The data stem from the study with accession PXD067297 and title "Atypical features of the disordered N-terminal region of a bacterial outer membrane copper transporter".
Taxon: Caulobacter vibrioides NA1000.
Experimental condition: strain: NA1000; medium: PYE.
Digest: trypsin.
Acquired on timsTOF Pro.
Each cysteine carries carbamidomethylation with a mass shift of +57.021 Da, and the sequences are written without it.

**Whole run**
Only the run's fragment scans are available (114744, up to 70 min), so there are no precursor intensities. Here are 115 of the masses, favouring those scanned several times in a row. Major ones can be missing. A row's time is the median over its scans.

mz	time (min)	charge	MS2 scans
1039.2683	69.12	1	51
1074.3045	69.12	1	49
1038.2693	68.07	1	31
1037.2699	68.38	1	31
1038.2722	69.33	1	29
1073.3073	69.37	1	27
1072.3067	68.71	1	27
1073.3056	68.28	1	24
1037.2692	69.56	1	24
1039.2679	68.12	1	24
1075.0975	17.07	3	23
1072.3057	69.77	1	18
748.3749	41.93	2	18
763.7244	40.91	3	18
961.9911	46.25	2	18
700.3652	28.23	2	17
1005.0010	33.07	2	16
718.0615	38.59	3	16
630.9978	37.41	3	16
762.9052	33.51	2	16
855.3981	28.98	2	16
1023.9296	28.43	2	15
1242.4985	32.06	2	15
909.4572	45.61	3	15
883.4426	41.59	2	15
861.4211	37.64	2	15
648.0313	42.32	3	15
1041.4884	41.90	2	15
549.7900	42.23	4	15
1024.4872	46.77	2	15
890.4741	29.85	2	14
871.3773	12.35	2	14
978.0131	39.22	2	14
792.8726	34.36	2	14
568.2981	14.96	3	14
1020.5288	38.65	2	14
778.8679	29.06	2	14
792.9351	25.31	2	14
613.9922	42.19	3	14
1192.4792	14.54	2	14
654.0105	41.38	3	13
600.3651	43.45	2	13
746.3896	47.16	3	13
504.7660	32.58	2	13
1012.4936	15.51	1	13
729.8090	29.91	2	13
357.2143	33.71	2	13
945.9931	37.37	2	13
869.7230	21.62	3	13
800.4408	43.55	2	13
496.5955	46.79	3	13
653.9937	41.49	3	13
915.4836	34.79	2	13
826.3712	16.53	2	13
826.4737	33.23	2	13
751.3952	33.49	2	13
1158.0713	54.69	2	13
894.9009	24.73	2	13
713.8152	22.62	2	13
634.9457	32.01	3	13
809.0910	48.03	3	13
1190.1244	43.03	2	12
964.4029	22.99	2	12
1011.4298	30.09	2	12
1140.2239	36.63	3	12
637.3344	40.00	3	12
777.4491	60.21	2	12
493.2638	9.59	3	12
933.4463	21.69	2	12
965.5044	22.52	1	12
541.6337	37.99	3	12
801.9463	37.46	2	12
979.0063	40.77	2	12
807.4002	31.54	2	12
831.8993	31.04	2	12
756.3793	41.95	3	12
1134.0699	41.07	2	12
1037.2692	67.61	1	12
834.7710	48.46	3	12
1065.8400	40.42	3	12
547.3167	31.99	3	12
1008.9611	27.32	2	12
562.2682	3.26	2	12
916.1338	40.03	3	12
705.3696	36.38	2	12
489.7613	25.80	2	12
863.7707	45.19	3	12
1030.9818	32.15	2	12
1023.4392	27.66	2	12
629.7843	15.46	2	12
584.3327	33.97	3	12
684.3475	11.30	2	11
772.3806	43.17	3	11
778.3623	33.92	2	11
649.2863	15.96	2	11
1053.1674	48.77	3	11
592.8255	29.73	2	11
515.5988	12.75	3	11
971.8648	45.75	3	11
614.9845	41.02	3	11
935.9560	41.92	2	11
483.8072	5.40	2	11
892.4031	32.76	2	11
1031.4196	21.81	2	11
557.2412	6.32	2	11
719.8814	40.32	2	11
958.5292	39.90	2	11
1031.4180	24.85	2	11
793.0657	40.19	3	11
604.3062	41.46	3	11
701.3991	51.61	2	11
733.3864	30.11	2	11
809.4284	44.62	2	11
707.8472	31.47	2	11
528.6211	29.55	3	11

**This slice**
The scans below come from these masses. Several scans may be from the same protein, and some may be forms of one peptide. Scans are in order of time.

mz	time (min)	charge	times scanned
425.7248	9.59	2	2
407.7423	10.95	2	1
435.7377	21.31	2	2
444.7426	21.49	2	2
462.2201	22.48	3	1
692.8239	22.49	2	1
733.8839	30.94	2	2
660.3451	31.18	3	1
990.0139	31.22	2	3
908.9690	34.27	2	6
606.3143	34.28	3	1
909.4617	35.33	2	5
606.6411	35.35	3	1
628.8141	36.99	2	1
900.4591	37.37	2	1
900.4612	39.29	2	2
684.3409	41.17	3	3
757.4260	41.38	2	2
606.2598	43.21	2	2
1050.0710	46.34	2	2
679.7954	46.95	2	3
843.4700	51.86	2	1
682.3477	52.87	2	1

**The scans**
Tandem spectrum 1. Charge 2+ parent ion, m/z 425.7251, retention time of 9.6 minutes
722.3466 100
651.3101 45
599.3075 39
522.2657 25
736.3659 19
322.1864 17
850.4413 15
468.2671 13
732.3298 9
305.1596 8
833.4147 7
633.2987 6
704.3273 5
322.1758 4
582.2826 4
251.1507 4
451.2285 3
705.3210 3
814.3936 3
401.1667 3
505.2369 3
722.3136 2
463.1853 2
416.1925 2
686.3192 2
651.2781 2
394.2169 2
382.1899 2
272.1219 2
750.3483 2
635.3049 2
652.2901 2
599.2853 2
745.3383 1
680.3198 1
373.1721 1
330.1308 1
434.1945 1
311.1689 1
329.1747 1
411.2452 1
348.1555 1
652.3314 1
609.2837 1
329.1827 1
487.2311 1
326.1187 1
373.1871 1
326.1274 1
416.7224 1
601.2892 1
Candidate: KAEAEFR
Confidence: almost certain, 99%
Next best: none found
From: Membrane protein insertase YidC (yidC, B8H1E8)
Identified fragments: 272.12 (int AEA), 305.16 (y2-NH3), 311.17 (b3-H2O), 322.19 (y2), 329.18 (b3), 330.13 (int EAE), 348.16 (int AEF), 401.17 (int AEAE), 416.72 (precursor-H2O++), 451.23 (y3), 505.24 (y4-NH3), 522.27 (y4), 633.30 (y5-H2O), 651.31 (y5), 704.33 (y6-H2O), 705.32 (y6-NH3), 722.35 (y6), 850.44 (precursor)

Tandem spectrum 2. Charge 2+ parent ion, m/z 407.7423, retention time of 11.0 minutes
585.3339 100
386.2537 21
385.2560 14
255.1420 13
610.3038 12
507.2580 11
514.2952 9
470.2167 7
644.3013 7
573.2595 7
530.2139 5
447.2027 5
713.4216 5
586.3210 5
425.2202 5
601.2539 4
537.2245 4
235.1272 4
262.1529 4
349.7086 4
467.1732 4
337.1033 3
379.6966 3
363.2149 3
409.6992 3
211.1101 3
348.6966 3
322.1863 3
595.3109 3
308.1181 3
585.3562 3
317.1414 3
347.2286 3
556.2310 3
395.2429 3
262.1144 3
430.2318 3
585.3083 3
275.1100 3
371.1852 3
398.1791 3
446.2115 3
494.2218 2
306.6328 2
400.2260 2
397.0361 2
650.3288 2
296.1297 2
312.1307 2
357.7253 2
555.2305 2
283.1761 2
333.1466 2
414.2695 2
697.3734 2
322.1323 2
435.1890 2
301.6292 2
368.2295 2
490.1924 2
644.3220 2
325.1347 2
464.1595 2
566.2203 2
Candidate: TKAEIPR
Confidence: almost certain, 98%
Next best: none found
From: Membrane protein insertase YidC (yidC, B8H1E8)
Identified fragments: 255.14 (y2-NH3), 283.18 (b3-H2O), 368.23 (y3-NH3), 385.26 (y3), 430.23 (b4), 514.30 (y4), 585.33 (y5), 713.42 (y6)

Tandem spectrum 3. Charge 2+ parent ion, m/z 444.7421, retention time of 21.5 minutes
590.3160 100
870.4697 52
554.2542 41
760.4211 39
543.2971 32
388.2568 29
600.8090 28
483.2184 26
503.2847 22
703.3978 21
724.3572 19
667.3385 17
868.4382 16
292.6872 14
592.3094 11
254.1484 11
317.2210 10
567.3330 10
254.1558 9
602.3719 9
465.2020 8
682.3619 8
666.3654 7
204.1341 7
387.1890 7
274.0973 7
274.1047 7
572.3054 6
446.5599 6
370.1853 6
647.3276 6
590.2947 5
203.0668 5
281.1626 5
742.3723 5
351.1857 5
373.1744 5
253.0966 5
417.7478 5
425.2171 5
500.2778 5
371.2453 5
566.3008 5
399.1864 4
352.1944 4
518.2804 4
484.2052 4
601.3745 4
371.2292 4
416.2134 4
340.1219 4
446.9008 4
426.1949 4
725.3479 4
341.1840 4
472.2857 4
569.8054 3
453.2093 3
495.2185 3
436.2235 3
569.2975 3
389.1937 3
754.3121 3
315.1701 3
Candidate: QGISDALGK
Confidence: almost certain, 99%
Next best: none found
From: Membrane protein insertase YidC (yidC, B8H1E8)
Identified fragments: 203.07 (int SD), 204.13 (y2), 274.10 (int SDA), 281.16 (b3-H2O), 317.22 (y3), 371.23 (y4-NH3), 373.17 (int GISD), 387.19 (int ISDA), 388.26 (y4), 436.22 (precursor-NH3++), 483.22 (b5-H2O), 484.21 (b5-NH3), 503.28 (y5), 554.25 (b6-H2O), 572.31 (y6-H2O), 590.32 (y6), 667.34 (b7-H2O), 703.40 (y7), 724.36 (b8-H2O), 725.35 (b8-NH3), 742.37 (b8), 760.42 (y8)

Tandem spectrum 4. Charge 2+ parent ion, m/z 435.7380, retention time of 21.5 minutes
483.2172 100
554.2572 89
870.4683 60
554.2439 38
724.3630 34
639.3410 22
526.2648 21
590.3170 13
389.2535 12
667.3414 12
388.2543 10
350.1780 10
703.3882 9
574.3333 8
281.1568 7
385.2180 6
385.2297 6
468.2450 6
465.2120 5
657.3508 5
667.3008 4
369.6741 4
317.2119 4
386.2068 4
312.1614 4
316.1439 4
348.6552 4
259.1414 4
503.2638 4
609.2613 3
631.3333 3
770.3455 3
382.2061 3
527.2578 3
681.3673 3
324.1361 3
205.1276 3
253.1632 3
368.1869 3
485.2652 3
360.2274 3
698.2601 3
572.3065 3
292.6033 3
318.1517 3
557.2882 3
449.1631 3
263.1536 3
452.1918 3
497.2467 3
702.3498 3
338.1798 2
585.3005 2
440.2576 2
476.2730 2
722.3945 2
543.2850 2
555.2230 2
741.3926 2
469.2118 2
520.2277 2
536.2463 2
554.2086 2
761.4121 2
Candidate: no reliable match

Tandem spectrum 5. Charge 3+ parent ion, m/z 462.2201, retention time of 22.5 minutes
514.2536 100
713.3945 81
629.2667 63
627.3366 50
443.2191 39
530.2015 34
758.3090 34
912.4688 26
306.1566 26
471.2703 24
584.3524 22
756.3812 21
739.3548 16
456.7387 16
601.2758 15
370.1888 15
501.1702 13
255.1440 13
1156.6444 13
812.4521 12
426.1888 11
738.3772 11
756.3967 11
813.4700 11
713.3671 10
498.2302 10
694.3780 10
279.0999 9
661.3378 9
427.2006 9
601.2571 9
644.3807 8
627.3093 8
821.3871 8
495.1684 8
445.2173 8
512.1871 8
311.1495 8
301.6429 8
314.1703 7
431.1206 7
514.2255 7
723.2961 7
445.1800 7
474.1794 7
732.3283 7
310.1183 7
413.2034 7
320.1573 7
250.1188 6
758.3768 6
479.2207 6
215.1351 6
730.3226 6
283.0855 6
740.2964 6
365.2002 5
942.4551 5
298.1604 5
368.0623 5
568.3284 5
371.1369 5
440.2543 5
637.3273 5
Candidate: GHDYGVEIAHMR
Confidence: almost certain, 99%
Next best: none found
From: Isoaspartyl peptidase (CCNA_00096, A0A0H3C578)
Identified fragments: 306.16 (y2), 310.12 (b3), 314.17 (y5++), 320.16 (int YGV), 426.19 (y3-NH3), 427.20 (b8-H2O++), 443.22 (y3), 456.74 (y8++), 512.19 (b5-H2O), 514.25 (y4), 530.20 (b5), 601.28 (a6), 627.34 (y5), 629.27 (b6), 738.38 (y6-H2O), 739.35 (y6-NH3), 740.30 (b7-H2O), 756.38 (y6), 758.31 (b7), 912.47 (y8)

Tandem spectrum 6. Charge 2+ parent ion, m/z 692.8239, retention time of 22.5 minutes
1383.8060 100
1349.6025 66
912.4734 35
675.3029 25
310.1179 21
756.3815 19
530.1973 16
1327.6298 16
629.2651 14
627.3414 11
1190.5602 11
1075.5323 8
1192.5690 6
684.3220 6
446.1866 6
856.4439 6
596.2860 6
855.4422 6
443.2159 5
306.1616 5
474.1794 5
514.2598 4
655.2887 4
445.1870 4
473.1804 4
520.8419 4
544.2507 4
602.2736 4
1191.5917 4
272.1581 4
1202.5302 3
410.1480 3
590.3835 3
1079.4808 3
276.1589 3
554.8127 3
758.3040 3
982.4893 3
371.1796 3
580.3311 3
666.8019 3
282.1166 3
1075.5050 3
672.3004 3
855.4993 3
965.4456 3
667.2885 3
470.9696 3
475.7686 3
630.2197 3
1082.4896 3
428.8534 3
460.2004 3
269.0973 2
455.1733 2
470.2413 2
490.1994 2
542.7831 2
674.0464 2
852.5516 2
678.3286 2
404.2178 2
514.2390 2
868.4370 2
The same neutral mass as scan 5, in a different charge state and at about the same time. The peaks in common include scan 5's b6, b7, y2, y3, y4, y5, y6 and y8.
Candidate: GHDYGVEIAHMR
Confidence: almost certain, 99%
Next best: none found
From: Isoaspartyl peptidase (CCNA_00096, A0A0H3C578)
Identified fragments: 282.12 (a3), 306.16 (y2), 310.12 (b3), 443.22 (y3), 455.17 (b4-H2O), 473.18 (b4), 514.26 (y4), 530.20 (b5), 627.34 (y5), 629.27 (b6), 684.32 (precursor-NH3++), 756.38 (y6), 758.30 (b7), 855.44 (y7), 856.44 (y7 13C), 912.47 (y8), 1075.53 (y9), 1079.48 (b10), 1190.56 (y10), 1327.63 (y11)

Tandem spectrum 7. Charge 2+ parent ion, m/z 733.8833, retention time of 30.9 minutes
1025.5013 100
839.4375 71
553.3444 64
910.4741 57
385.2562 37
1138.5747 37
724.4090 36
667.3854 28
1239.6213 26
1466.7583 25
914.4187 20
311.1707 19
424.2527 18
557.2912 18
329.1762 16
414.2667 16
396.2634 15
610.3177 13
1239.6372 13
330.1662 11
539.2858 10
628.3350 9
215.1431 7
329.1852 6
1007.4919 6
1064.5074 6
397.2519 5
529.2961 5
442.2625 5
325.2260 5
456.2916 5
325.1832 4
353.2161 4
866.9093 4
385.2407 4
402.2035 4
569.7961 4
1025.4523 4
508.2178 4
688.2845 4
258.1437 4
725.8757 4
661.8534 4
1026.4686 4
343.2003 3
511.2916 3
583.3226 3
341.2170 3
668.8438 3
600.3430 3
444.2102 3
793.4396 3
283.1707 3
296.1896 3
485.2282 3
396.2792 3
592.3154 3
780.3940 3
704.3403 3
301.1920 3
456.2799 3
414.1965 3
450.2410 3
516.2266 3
Candidate: AGVTLDAN[+0.9840]GNPAPLR
Confidence: almost certain, 99%
Next best: none found
From: Membrane protein insertase YidC (yidC, B8H1E8)
Identified fragments: 258.14 (int GVT), 311.17 (b4-H2O), 329.19 (b4), 330.17 (int TLD), 385.26 (y3), 424.25 (b5-H2O), 442.26 (b5), 456.29 (y4), 529.30 (a6), 539.29 (b6-H2O), 553.34 (y5), 557.29 (b6), 569.80 (y11++), 610.32 (b7-H2O), 628.34 (b7), 667.39 (y6), 724.41 (y7), 839.44 (y8), 910.47 (y9), 914.42 (b10), 1007.49 (y10-H2O), 1025.50 (y10), 1064.51 (b12-H2O), 1138.57 (y11), 1239.64 (y12), 1466.76 (precursor)

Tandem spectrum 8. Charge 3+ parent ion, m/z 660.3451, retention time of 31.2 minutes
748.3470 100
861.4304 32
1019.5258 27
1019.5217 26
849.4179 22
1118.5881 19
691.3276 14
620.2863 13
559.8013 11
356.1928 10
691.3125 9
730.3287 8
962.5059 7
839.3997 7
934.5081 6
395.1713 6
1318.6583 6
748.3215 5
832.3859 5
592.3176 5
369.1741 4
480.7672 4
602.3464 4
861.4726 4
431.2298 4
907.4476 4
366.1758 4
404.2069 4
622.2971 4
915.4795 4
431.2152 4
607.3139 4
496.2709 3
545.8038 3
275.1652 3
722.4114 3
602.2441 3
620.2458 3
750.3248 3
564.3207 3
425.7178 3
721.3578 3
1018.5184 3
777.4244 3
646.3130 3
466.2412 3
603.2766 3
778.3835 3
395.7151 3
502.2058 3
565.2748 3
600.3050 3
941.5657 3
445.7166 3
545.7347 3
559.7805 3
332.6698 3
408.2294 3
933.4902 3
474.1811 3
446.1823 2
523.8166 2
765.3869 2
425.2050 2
Candidate: NQIVHEGAIGVLGATDEQK
Confidence: almost certain, 99%
Next best: none found
From: Membrane protein insertase YidC (yidC, B8H1E8)
Identified fragments: 356.19 (b3), 366.18 (int VHE), 404.21 (y3), 431.22 (y8++), 474.18 (int TDEQ), 502.21 (y4-NH3), 559.80 (b11++), 564.32 (a5), 592.32 (b5), 620.29 (y5), 691.33 (y6), 721.36 (b6), 730.33 (y7-H2O), 748.35 (y7), 778.38 (b7), 832.39 (b8-NH3), 849.42 (b8), 861.43 (y8), 934.51 (a9), 962.51 (b9), 1019.53 (b10), 1118.59 (b11)

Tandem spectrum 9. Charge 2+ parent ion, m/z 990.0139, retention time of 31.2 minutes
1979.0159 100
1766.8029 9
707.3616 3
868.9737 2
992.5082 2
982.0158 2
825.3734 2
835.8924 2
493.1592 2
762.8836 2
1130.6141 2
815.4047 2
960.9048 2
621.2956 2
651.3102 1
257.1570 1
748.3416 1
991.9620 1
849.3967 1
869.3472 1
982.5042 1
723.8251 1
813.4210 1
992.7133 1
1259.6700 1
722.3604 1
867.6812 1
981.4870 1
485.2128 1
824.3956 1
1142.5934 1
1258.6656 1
Candidate: NQIVHEGAIGVLGATDEQK
Confidence: highly likely, 90%
Next best: none found
From: Membrane protein insertase YidC (yidC, B8H1E8)
Identified fragments: 748.34 (y7), 762.88 (y15++), 868.97 (y17++), 981.49 (precursor-NH3++), 1130.61 (y11), 1258.67 (y13), 1259.67 (y13 13C), 1979.02 (precursor)

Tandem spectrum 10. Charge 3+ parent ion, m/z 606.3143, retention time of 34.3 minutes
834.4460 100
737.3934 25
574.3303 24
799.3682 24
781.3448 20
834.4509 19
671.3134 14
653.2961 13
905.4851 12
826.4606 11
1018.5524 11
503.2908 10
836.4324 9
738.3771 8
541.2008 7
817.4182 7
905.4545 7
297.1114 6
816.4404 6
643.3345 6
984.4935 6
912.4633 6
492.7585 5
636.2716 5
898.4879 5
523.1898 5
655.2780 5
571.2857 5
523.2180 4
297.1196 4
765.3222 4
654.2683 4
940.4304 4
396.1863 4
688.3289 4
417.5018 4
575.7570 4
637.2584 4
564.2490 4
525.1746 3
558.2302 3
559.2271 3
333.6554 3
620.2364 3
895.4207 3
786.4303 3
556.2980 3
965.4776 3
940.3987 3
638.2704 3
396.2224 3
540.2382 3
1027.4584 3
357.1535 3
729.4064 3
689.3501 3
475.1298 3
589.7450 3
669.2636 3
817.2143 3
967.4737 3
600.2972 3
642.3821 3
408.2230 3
Candidate: NNGTNGLQLAPYATVQR
Confidence: almost certain, 99%
Next best: none found
From: Membrane protein insertase YidC (yidC, B8H1E8)
Identified fragments: 503.29 (y4), 541.20 (b6-NH3), 558.23 (b6), 574.33 (y5), 653.30 (b7-H2O), 671.31 (b7), 737.39 (y6), 781.34 (b8-H2O), 799.37 (b8), 816.44 (y7-H2O), 817.42 (y7-NH3), 834.45 (y7), 895.42 (b9-NH3), 905.49 (y8), 912.46 (b9), 965.48 (b10-H2O), 1018.55 (y9)

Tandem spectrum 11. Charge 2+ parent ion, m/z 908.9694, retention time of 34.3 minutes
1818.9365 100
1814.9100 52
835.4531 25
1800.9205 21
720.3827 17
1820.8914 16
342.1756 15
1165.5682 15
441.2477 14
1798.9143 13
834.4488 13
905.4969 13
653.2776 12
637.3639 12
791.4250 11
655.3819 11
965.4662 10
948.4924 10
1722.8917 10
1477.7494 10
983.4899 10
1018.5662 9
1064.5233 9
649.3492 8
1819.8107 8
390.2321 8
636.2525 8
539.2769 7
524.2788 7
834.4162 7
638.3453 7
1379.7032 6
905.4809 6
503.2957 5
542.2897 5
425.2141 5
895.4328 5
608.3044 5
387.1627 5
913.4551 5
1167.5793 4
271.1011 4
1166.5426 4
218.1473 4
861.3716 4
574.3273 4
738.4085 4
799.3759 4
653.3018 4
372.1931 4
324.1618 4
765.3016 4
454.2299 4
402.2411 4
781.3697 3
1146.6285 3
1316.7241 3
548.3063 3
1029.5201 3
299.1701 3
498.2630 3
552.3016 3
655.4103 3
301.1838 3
The same neutral mass as scan 10, in a different charge state and at about the same time. Recurring here: that scan's b8, y4, y5, y7, y8 and y9.
Candidate: NNGTNGLQLAPYATVQR
Confidence: highly likely, 90%
Next best: none found
From: Membrane protein insertase YidC (yidC, B8H1E8)
Identified fragments: 387.16 (b4), 402.24 (y3), 503.30 (y4), 574.33 (y5), 653.30 (b7-H2O), 781.37 (b8-H2O), 799.38 (b8), 834.45 (y7), 895.43 (b9-NH3), 905.48 (y8), 965.47 (b10-H2O), 983.49 (b10), 1018.57 (y9), 1146.63 (y10), 1316.72 (y12)

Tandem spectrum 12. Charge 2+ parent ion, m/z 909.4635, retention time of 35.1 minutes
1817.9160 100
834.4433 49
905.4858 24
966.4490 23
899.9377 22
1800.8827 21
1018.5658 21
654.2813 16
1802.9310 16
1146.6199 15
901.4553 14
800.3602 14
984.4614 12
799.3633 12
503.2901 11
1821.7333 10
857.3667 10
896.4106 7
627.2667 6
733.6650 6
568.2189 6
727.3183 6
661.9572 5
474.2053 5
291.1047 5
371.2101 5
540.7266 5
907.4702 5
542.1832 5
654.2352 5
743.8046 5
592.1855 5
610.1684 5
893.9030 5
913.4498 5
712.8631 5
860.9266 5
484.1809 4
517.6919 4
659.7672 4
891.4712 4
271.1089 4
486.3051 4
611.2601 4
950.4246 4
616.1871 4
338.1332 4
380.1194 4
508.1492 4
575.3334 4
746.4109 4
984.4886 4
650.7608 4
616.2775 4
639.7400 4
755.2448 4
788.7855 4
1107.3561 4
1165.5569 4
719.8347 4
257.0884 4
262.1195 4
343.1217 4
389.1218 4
Candidate: NN[+0.9840]GTNGLQLAPYATVQR
Confidence: about even, 40%
Next best: NNGTN[+0.9840]GLQLAPYATVQR, less likely, 30%; N[+0.9840]NGTNGLQLAPYATVQR, less likely, 20%
Localization is not certain.
From: Membrane protein insertase YidC (yidC, B8H1E8)
Identified fragments (best match): 484.18 (b5-H2O), 503.29 (y4), 542.18 (b6-NH3), 654.28 (b7-H2O), 800.36 (b8), 834.44 (y7), 896.41 (b9-NH3), 905.49 (y8), 913.45 (b9), 966.45 (b10-H2O), 984.46 (b10), 1018.57 (y9), 1146.62 (y10), 1817.92 (precursor)

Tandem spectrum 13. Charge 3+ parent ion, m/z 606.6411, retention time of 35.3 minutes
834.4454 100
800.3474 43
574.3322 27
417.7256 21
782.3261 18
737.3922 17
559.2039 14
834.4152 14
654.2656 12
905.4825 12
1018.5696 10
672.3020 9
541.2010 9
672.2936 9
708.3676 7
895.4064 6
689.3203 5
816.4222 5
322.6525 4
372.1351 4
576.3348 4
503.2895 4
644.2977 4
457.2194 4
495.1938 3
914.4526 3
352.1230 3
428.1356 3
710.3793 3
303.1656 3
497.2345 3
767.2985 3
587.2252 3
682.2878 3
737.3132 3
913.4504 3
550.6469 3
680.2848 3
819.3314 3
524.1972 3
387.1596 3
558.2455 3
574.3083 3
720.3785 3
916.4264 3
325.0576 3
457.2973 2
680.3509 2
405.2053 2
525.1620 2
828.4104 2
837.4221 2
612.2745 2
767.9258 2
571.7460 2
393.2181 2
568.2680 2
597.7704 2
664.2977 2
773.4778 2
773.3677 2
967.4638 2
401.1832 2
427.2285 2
Against scan 11, the neutral mass is about 0.98 Da heavier. The peaks in common include scan 11's b4, y4, y5, y7, y8 and y9. Moved by the same mass: that scan's b8 to 800.35.
Candidate: NNGTN[+0.9840]GLQLAPYATVQR
Confidence: more likely than not, 70%
Next best: NN[+0.9840]GTNGLQLAPYATVQR, less likely, 15%; N[+0.9840]NGTNGLQLAPYATVQR, less likely, 5%
Localization is not certain.
From: Membrane protein insertase YidC (yidC, B8H1E8)
Identified fragments (best match): 387.16 (b4), 417.73 (y7++), 503.29 (y4), 541.20 (b6-H2O), 559.20 (b6), 574.33 (y5), 644.30 (a7), 672.29 (b7), 720.38 (y6-NH3), 737.39 (y6), 800.35 (b8), 816.42 (y7-H2O), 834.45 (y7), 905.48 (y8), 913.45 (b9), 914.45 (b9 13C), 967.46 (b10-NH3), 1018.57 (y9)

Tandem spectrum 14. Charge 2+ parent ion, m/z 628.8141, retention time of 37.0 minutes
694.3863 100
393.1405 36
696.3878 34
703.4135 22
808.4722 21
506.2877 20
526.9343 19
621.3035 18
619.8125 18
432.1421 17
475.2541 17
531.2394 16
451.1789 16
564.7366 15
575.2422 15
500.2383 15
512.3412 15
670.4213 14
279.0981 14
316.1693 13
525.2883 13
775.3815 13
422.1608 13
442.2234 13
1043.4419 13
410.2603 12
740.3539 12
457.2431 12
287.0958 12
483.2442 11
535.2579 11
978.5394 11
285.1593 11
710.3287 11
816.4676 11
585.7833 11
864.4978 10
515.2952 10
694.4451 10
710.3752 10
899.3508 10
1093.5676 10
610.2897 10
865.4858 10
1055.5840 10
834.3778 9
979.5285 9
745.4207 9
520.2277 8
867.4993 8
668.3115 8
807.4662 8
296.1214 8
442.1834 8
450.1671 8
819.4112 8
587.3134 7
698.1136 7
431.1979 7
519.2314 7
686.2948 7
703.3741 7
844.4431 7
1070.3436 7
Candidate: YDNGLGLTFTR
Confidence: almost certain, 99%
Next best: none found
From: Membrane protein insertase YidC (yidC, B8H1E8)
Identified fragments: 279.10 (b2), 393.14 (b3), 450.17 (b4), 619.81 (precursor-H2O++), 694.39 (y6), 807.47 (y7), 864.50 (y8), 978.54 (y9), 1093.57 (y10)

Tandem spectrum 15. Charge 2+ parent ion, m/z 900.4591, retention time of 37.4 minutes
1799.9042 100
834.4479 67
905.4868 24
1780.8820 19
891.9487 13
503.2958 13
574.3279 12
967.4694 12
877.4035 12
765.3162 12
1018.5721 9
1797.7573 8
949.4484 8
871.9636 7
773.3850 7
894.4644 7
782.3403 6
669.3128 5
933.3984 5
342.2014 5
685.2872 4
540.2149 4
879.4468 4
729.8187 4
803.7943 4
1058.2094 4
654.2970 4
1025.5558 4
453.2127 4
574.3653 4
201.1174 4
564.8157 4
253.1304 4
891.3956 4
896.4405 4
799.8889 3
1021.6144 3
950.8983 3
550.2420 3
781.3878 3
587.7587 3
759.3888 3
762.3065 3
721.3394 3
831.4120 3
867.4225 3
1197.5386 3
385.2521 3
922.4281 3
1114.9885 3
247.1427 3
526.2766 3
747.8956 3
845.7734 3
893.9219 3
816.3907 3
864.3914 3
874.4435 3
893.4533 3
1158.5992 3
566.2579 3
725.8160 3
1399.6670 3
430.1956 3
Candidate: NNGTNGLQ[-17.0265]LAPYATVQR
Confidence: less likely, 15%
Next best: N[-17.0265]NGTNGLQLAPYATVQR, less likely, 10%; NN[-17.0265]GTNGLQLAPYATVQR, less likely, 10%; NNGTN[-17.0265]GLQLAPYATVQR, less likely, 5%
Localization is not certain.
From: Membrane protein insertase YidC (yidC, B8H1E8), if the peptide is right
Identified fragments (best match): 503.30 (y4), 540.21 (b6-H2O), 574.33 (y5), 765.32 (b8-NH3), 782.34 (b8), 834.45 (y7), 891.95 (precursor-NH3++), 905.49 (y8), 949.45 (b10-NH3), 1018.57 (y9), 1799.90 (precursor)

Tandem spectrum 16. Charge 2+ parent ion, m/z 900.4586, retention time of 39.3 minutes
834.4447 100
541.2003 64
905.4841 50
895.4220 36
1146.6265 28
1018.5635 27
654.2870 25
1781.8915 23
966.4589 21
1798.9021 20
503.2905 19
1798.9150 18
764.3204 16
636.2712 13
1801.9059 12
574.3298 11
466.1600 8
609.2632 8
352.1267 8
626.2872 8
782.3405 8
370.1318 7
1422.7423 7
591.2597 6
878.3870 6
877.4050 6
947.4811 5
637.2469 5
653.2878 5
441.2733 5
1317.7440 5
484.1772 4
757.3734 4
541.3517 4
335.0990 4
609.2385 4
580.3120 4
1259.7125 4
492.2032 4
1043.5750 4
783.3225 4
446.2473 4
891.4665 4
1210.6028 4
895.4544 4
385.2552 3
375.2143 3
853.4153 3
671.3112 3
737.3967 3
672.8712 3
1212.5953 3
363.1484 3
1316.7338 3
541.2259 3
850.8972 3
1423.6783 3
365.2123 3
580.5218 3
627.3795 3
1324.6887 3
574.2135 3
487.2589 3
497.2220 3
Candidate: N[-17.0265]NGTNGLQLAPYATVQR
Confidence: less likely, 35%
Next best: NN[-17.0265]GTNGLQLAPYATVQR, less likely, 35%
Localization is not certain.
From: Membrane protein insertase YidC (yidC, B8H1E8), if the peptide is right
Identified fragments (best match): 352.13 (b4-H2O), 370.13 (b4), 466.16 (b5-H2O), 484.18 (b5), 503.29 (y4), 541.20 (b6), 574.33 (y5), 626.29 (a7), 636.27 (b7-H2O), 637.25 (b7-NH3), 654.29 (b7), 737.40 (y6), 764.32 (b8-H2O), 782.34 (b8), 834.44 (y7), 877.41 (b9-H2O), 878.39 (b9-NH3), 895.42 (b9), 905.48 (y8), 966.46 (b10), 1018.56 (y9), 1146.63 (y10), 1259.71 (y11), 1316.73 (y12), 1317.74 (y12 13C)

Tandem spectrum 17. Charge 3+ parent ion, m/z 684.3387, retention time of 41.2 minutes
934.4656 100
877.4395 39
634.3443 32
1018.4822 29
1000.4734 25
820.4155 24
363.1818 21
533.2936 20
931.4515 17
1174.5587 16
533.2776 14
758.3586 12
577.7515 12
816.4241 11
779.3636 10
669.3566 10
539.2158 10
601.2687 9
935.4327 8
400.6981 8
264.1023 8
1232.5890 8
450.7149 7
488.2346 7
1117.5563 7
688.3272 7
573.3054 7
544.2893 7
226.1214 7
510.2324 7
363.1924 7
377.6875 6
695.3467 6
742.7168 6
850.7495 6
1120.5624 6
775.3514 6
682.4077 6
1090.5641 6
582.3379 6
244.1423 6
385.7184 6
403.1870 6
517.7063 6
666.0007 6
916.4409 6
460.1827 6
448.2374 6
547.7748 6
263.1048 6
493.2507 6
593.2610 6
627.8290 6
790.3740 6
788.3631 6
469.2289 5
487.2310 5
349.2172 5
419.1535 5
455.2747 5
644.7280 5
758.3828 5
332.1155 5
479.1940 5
Candidate: DKPLQSFDSVGGWTGITDK
Confidence: almost certain, 99%
Next best: none found
From: Membrane protein insertase YidC (yidC, B8H1E8)
Identified fragments: 226.12 (b2-H2O), 263.10 (int FD), 363.19 (y3), 533.29 (y5), 573.31 (int PLQSF), 634.34 (y6), 669.36 (b6), 688.33 (int PLQSFD), 779.36 (b15-H2O++), 788.36 (b15++), 790.37 (y15-H2O++), 816.42 (b7), 820.42 (y7), 877.44 (y8), 916.44 (y9-H2O), 931.45 (b8), 934.47 (y9), 1000.47 (b9-H2O), 1018.48 (b9), 1117.56 (b10), 1120.56 (y11), 1174.56 (b11)

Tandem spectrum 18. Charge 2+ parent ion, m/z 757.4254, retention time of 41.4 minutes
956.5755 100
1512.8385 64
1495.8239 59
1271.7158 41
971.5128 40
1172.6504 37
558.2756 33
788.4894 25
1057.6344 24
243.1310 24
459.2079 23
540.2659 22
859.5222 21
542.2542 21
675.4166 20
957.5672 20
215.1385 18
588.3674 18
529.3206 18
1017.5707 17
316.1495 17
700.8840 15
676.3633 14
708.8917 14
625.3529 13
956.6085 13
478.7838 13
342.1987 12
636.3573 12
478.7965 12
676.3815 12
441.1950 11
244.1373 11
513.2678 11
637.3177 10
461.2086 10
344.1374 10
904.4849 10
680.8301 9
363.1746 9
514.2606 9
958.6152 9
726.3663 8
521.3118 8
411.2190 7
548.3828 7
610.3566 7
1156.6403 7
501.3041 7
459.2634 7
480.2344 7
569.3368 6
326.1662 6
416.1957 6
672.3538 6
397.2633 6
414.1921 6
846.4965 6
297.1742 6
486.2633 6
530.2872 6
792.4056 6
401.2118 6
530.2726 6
Candidate: IEVDTPALSGSIALK
Confidence: almost certain, 99%
Next best: none found
From: Membrane protein insertase YidC (yidC, B8H1E8)
Identified fragments: 215.14 (a2), 243.13 (b2), 316.15 (int VDT), 342.20 (b3), 478.80 (y10++), 513.27 (int PALSGS), 529.32 (y11++), 540.27 (b5-H2O), 558.28 (b5), 588.37 (y6), 636.36 (y13++), 637.32 (b6-H2O), 675.42 (y7), 700.88 (y14++), 726.37 (b7), 788.49 (y8), 859.52 (y9), 956.58 (y10), 1057.63 (y11), 1172.65 (y12), 1271.72 (y13)

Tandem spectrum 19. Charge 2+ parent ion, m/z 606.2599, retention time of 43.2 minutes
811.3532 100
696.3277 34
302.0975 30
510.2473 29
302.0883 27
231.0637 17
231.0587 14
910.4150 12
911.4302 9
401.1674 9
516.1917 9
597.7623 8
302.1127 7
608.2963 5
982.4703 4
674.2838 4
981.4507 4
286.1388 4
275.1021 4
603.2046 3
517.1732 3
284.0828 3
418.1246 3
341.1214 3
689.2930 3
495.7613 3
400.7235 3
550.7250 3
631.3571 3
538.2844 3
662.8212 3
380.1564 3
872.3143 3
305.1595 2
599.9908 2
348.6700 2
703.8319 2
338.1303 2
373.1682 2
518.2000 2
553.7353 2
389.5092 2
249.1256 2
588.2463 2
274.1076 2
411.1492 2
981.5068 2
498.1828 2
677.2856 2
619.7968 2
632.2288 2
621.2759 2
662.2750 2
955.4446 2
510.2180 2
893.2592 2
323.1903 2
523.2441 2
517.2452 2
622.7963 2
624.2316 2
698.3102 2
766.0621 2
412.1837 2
Candidate: DDAVDWGMFR
Confidence: almost certain, 99%
Next best: none found
From: Membrane protein insertase YidC (yidC, B8H1E8)
Identified fragments: 231.06 (b2), 274.11 (a3), 284.08 (b3-H2O), 286.14 (int DAV), 302.10 (b3), 302.11 (int DW), 305.16 (y2-NH3), 348.67 (y5++), 373.17 (a4), 401.17 (b4), 498.18 (b5-H2O), 510.25 (y4), 516.19 (b5), 696.33 (y5), 811.35 (y6), 872.31 (b8-H2O), 910.42 (y7), 981.45 (y8)

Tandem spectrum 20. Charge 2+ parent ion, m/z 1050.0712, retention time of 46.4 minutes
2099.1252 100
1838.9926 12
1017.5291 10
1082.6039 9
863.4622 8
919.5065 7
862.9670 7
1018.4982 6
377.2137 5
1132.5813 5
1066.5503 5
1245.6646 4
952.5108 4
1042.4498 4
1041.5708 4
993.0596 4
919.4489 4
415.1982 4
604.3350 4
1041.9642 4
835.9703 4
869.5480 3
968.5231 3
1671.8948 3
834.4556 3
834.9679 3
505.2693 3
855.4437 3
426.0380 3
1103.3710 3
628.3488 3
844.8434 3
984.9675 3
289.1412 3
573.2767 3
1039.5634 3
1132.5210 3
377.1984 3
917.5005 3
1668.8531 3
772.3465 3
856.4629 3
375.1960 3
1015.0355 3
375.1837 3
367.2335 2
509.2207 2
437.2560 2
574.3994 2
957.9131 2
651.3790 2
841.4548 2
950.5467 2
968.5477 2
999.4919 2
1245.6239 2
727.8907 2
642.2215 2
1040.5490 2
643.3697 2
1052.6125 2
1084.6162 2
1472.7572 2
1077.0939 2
Candidate: NFLGPVQVLNPGATVSQTTR
Confidence: almost certain, 99%
Next best: none found
From: Membrane protein insertase YidC (yidC, B8H1E8)
Identified fragments: 367.23 (int LGPV), 375.20 (b3), 377.21 (y3), 415.20 (b4-NH3), 505.27 (y4), 628.35 (b6), 651.38 (int PVQVLN), 727.89 (y14-NH3++), 834.46 (y16++), 862.97 (y17++), 863.46 (y8), 919.51 (y18++), 950.55 (b9-H2O), 968.55 (b9), 993.06 (y19++), 1017.53 (y10), 1041.57 (precursor-NH3++), 1082.60 (b10), 2099.13 (precursor)

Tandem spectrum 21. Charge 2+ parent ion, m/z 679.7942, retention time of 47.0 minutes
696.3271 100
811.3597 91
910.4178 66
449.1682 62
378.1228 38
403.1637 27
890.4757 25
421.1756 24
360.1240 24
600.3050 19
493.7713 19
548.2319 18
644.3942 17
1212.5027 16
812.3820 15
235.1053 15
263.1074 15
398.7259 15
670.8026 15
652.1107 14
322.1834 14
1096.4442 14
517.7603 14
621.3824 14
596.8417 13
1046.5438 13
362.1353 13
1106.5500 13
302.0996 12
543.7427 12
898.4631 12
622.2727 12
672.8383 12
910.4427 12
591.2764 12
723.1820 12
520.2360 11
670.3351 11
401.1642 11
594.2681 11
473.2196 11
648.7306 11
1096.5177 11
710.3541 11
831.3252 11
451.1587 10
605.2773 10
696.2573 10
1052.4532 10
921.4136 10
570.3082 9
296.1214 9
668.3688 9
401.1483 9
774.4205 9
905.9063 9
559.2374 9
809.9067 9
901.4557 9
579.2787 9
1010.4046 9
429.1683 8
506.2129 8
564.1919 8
Relative to scan 19, the neutral mass is about 147.07 Da heavier. Recurring here: scan 19's y5, y6 and y7. Moved by the same mass: that scan's b2 to 378.12 (b3 here), b3 to 449.17 (b4 here), b4 to 548.23 (b5 here).
Candidate: FDDAVDWGMFR
Confidence: almost certain, 99%
Next best: none found
From: Membrane protein insertase YidC (yidC, B8H1E8)
Identified fragments: 235.11 (a2), 263.11 (b2), 302.10 (int DDA), 322.18 (y2), 360.12 (b3-H2O), 378.12 (b3), 401.16 (int DDAV), 449.17 (b4), 520.24 (a5), 548.23 (b5), 670.80 (precursor-H2O++), 696.33 (y5), 811.36 (y6), 831.33 (b7-H2O), 910.42 (y7)

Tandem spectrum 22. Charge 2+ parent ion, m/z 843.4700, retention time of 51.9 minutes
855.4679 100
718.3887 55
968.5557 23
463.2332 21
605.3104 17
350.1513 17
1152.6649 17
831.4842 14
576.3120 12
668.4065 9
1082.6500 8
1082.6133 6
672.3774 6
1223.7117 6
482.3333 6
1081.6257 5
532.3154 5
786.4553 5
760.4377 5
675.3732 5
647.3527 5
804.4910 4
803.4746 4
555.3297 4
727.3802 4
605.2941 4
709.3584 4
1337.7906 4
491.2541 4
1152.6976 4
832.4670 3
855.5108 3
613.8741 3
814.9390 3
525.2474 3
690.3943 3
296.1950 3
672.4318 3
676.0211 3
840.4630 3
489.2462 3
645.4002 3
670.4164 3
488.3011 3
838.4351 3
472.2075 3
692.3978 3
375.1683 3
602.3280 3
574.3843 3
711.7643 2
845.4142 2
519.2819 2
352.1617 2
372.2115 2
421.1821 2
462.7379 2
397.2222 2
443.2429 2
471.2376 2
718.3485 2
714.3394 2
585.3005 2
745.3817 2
Candidate: YWLAALIPGQNQAIK
Confidence: highly likely, 90%
Next best: none found
From: Membrane protein insertase YidC (yidC, B8H1E8)
Identified fragments: 350.15 (b2), 463.23 (b3), 605.31 (b5), 690.39 (a6), 718.39 (b6), 831.48 (b7), 838.44 (y8-NH3), 855.47 (y8), 968.56 (y9), 1081.63 (y10), 1152.66 (y11), 1223.71 (y12)

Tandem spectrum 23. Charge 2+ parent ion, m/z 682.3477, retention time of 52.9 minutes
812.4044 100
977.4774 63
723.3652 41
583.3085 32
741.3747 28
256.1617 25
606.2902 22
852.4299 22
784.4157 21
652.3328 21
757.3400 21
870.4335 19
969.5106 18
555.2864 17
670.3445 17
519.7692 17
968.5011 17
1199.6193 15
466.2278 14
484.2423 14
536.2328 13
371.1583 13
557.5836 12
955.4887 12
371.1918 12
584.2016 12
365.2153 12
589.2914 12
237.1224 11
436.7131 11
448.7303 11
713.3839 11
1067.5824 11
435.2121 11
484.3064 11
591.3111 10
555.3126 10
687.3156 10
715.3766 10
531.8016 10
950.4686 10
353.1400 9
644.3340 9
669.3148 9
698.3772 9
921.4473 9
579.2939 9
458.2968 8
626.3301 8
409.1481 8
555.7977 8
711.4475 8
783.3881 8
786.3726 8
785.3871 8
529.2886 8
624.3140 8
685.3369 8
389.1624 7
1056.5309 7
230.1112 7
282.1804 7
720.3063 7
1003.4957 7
Candidate: AALMPDGTIVSAAF
Confidence: almost certain, 99%
Next best: none found
From: Isoaspartyl peptidase (CCNA_00096, A0A0H3C578)
Identified fragments: 237.12 (y2), 256.16 (b3), 757.34 (b8), 852.43 (b9-H2O), 870.43 (b9), 969.51 (b10), 977.48 (y10), 1056.53 (b11)

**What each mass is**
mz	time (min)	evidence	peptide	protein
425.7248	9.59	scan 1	KAEAEFR	yidC
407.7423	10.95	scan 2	TKAEIPR	yidC
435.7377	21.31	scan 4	not assigned	-
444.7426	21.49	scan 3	QGISDALGK	yidC
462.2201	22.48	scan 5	GHDYGVEIAHMR	Isoaspartyl peptidase (A0A0H3C578)
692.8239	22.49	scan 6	GHDYGVEIAHMR	Isoaspartyl peptidase (A0A0H3C578)
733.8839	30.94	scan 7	AGVTLDAN[+0.9840]GNPAPLR	yidC
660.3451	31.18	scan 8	NQIVHEGAIGVLGATDEQK	yidC
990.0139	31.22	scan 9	NQIVHEGAIGVLGATDEQK	yidC
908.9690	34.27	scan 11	NNGTNGLQLAPYATVQR	yidC
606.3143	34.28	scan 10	NNGTNGLQLAPYATVQR	yidC
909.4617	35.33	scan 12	NN[+0.9840]GTNGLQLAPYATVQR (site uncertain)	yidC
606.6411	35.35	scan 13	NNGTN[+0.9840]GLQLAPYATVQR (site uncertain)	yidC
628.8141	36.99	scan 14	YDNGLGLTFTR	yidC
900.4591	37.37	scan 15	NNGTNGLQ[-17.0265]LAPYATVQR (only a guess)	yidC, if the peptide is right
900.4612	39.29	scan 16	N[-17.0265]NGTNGLQLAPYATVQR (only a guess)	yidC, if the peptide is right
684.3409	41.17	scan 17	DKPLQSFDSVGGWTGITDK	yidC
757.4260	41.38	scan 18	IEVDTPALSGSIALK	yidC
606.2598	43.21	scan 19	DDAVDWGMFR	yidC
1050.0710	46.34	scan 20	NFLGPVQVLNPGATVSQTTR	yidC
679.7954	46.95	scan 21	FDDAVDWGMFR	yidC
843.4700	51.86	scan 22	YWLAALIPGQNQAIK	yidC
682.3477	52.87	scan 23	AALMPDGTIVSAAF	Isoaspartyl peptidase (A0A0H3C578)

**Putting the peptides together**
- Scans 1, 2, 3, 7, 8, 9, 10, 11, 12, 13, 14, 17, 18, 19, 20, 21 and 22: 13 peptides of Membrane protein insertase YidC (yidC, B8H1E8). These scans cover residues 33-39, 52-66, 79-93, 167-177, 195-239, 251-284, 301-320 and 351-368 of its 615 residues. Scans 15 and 16 may belong here too.
- Scans 5, 6 and 23: 2 peptides of Isoaspartyl peptidase (CCNA_00096, A0A0H3C578). These scans cover residues 19-30 and 279-292 of its 292 residues.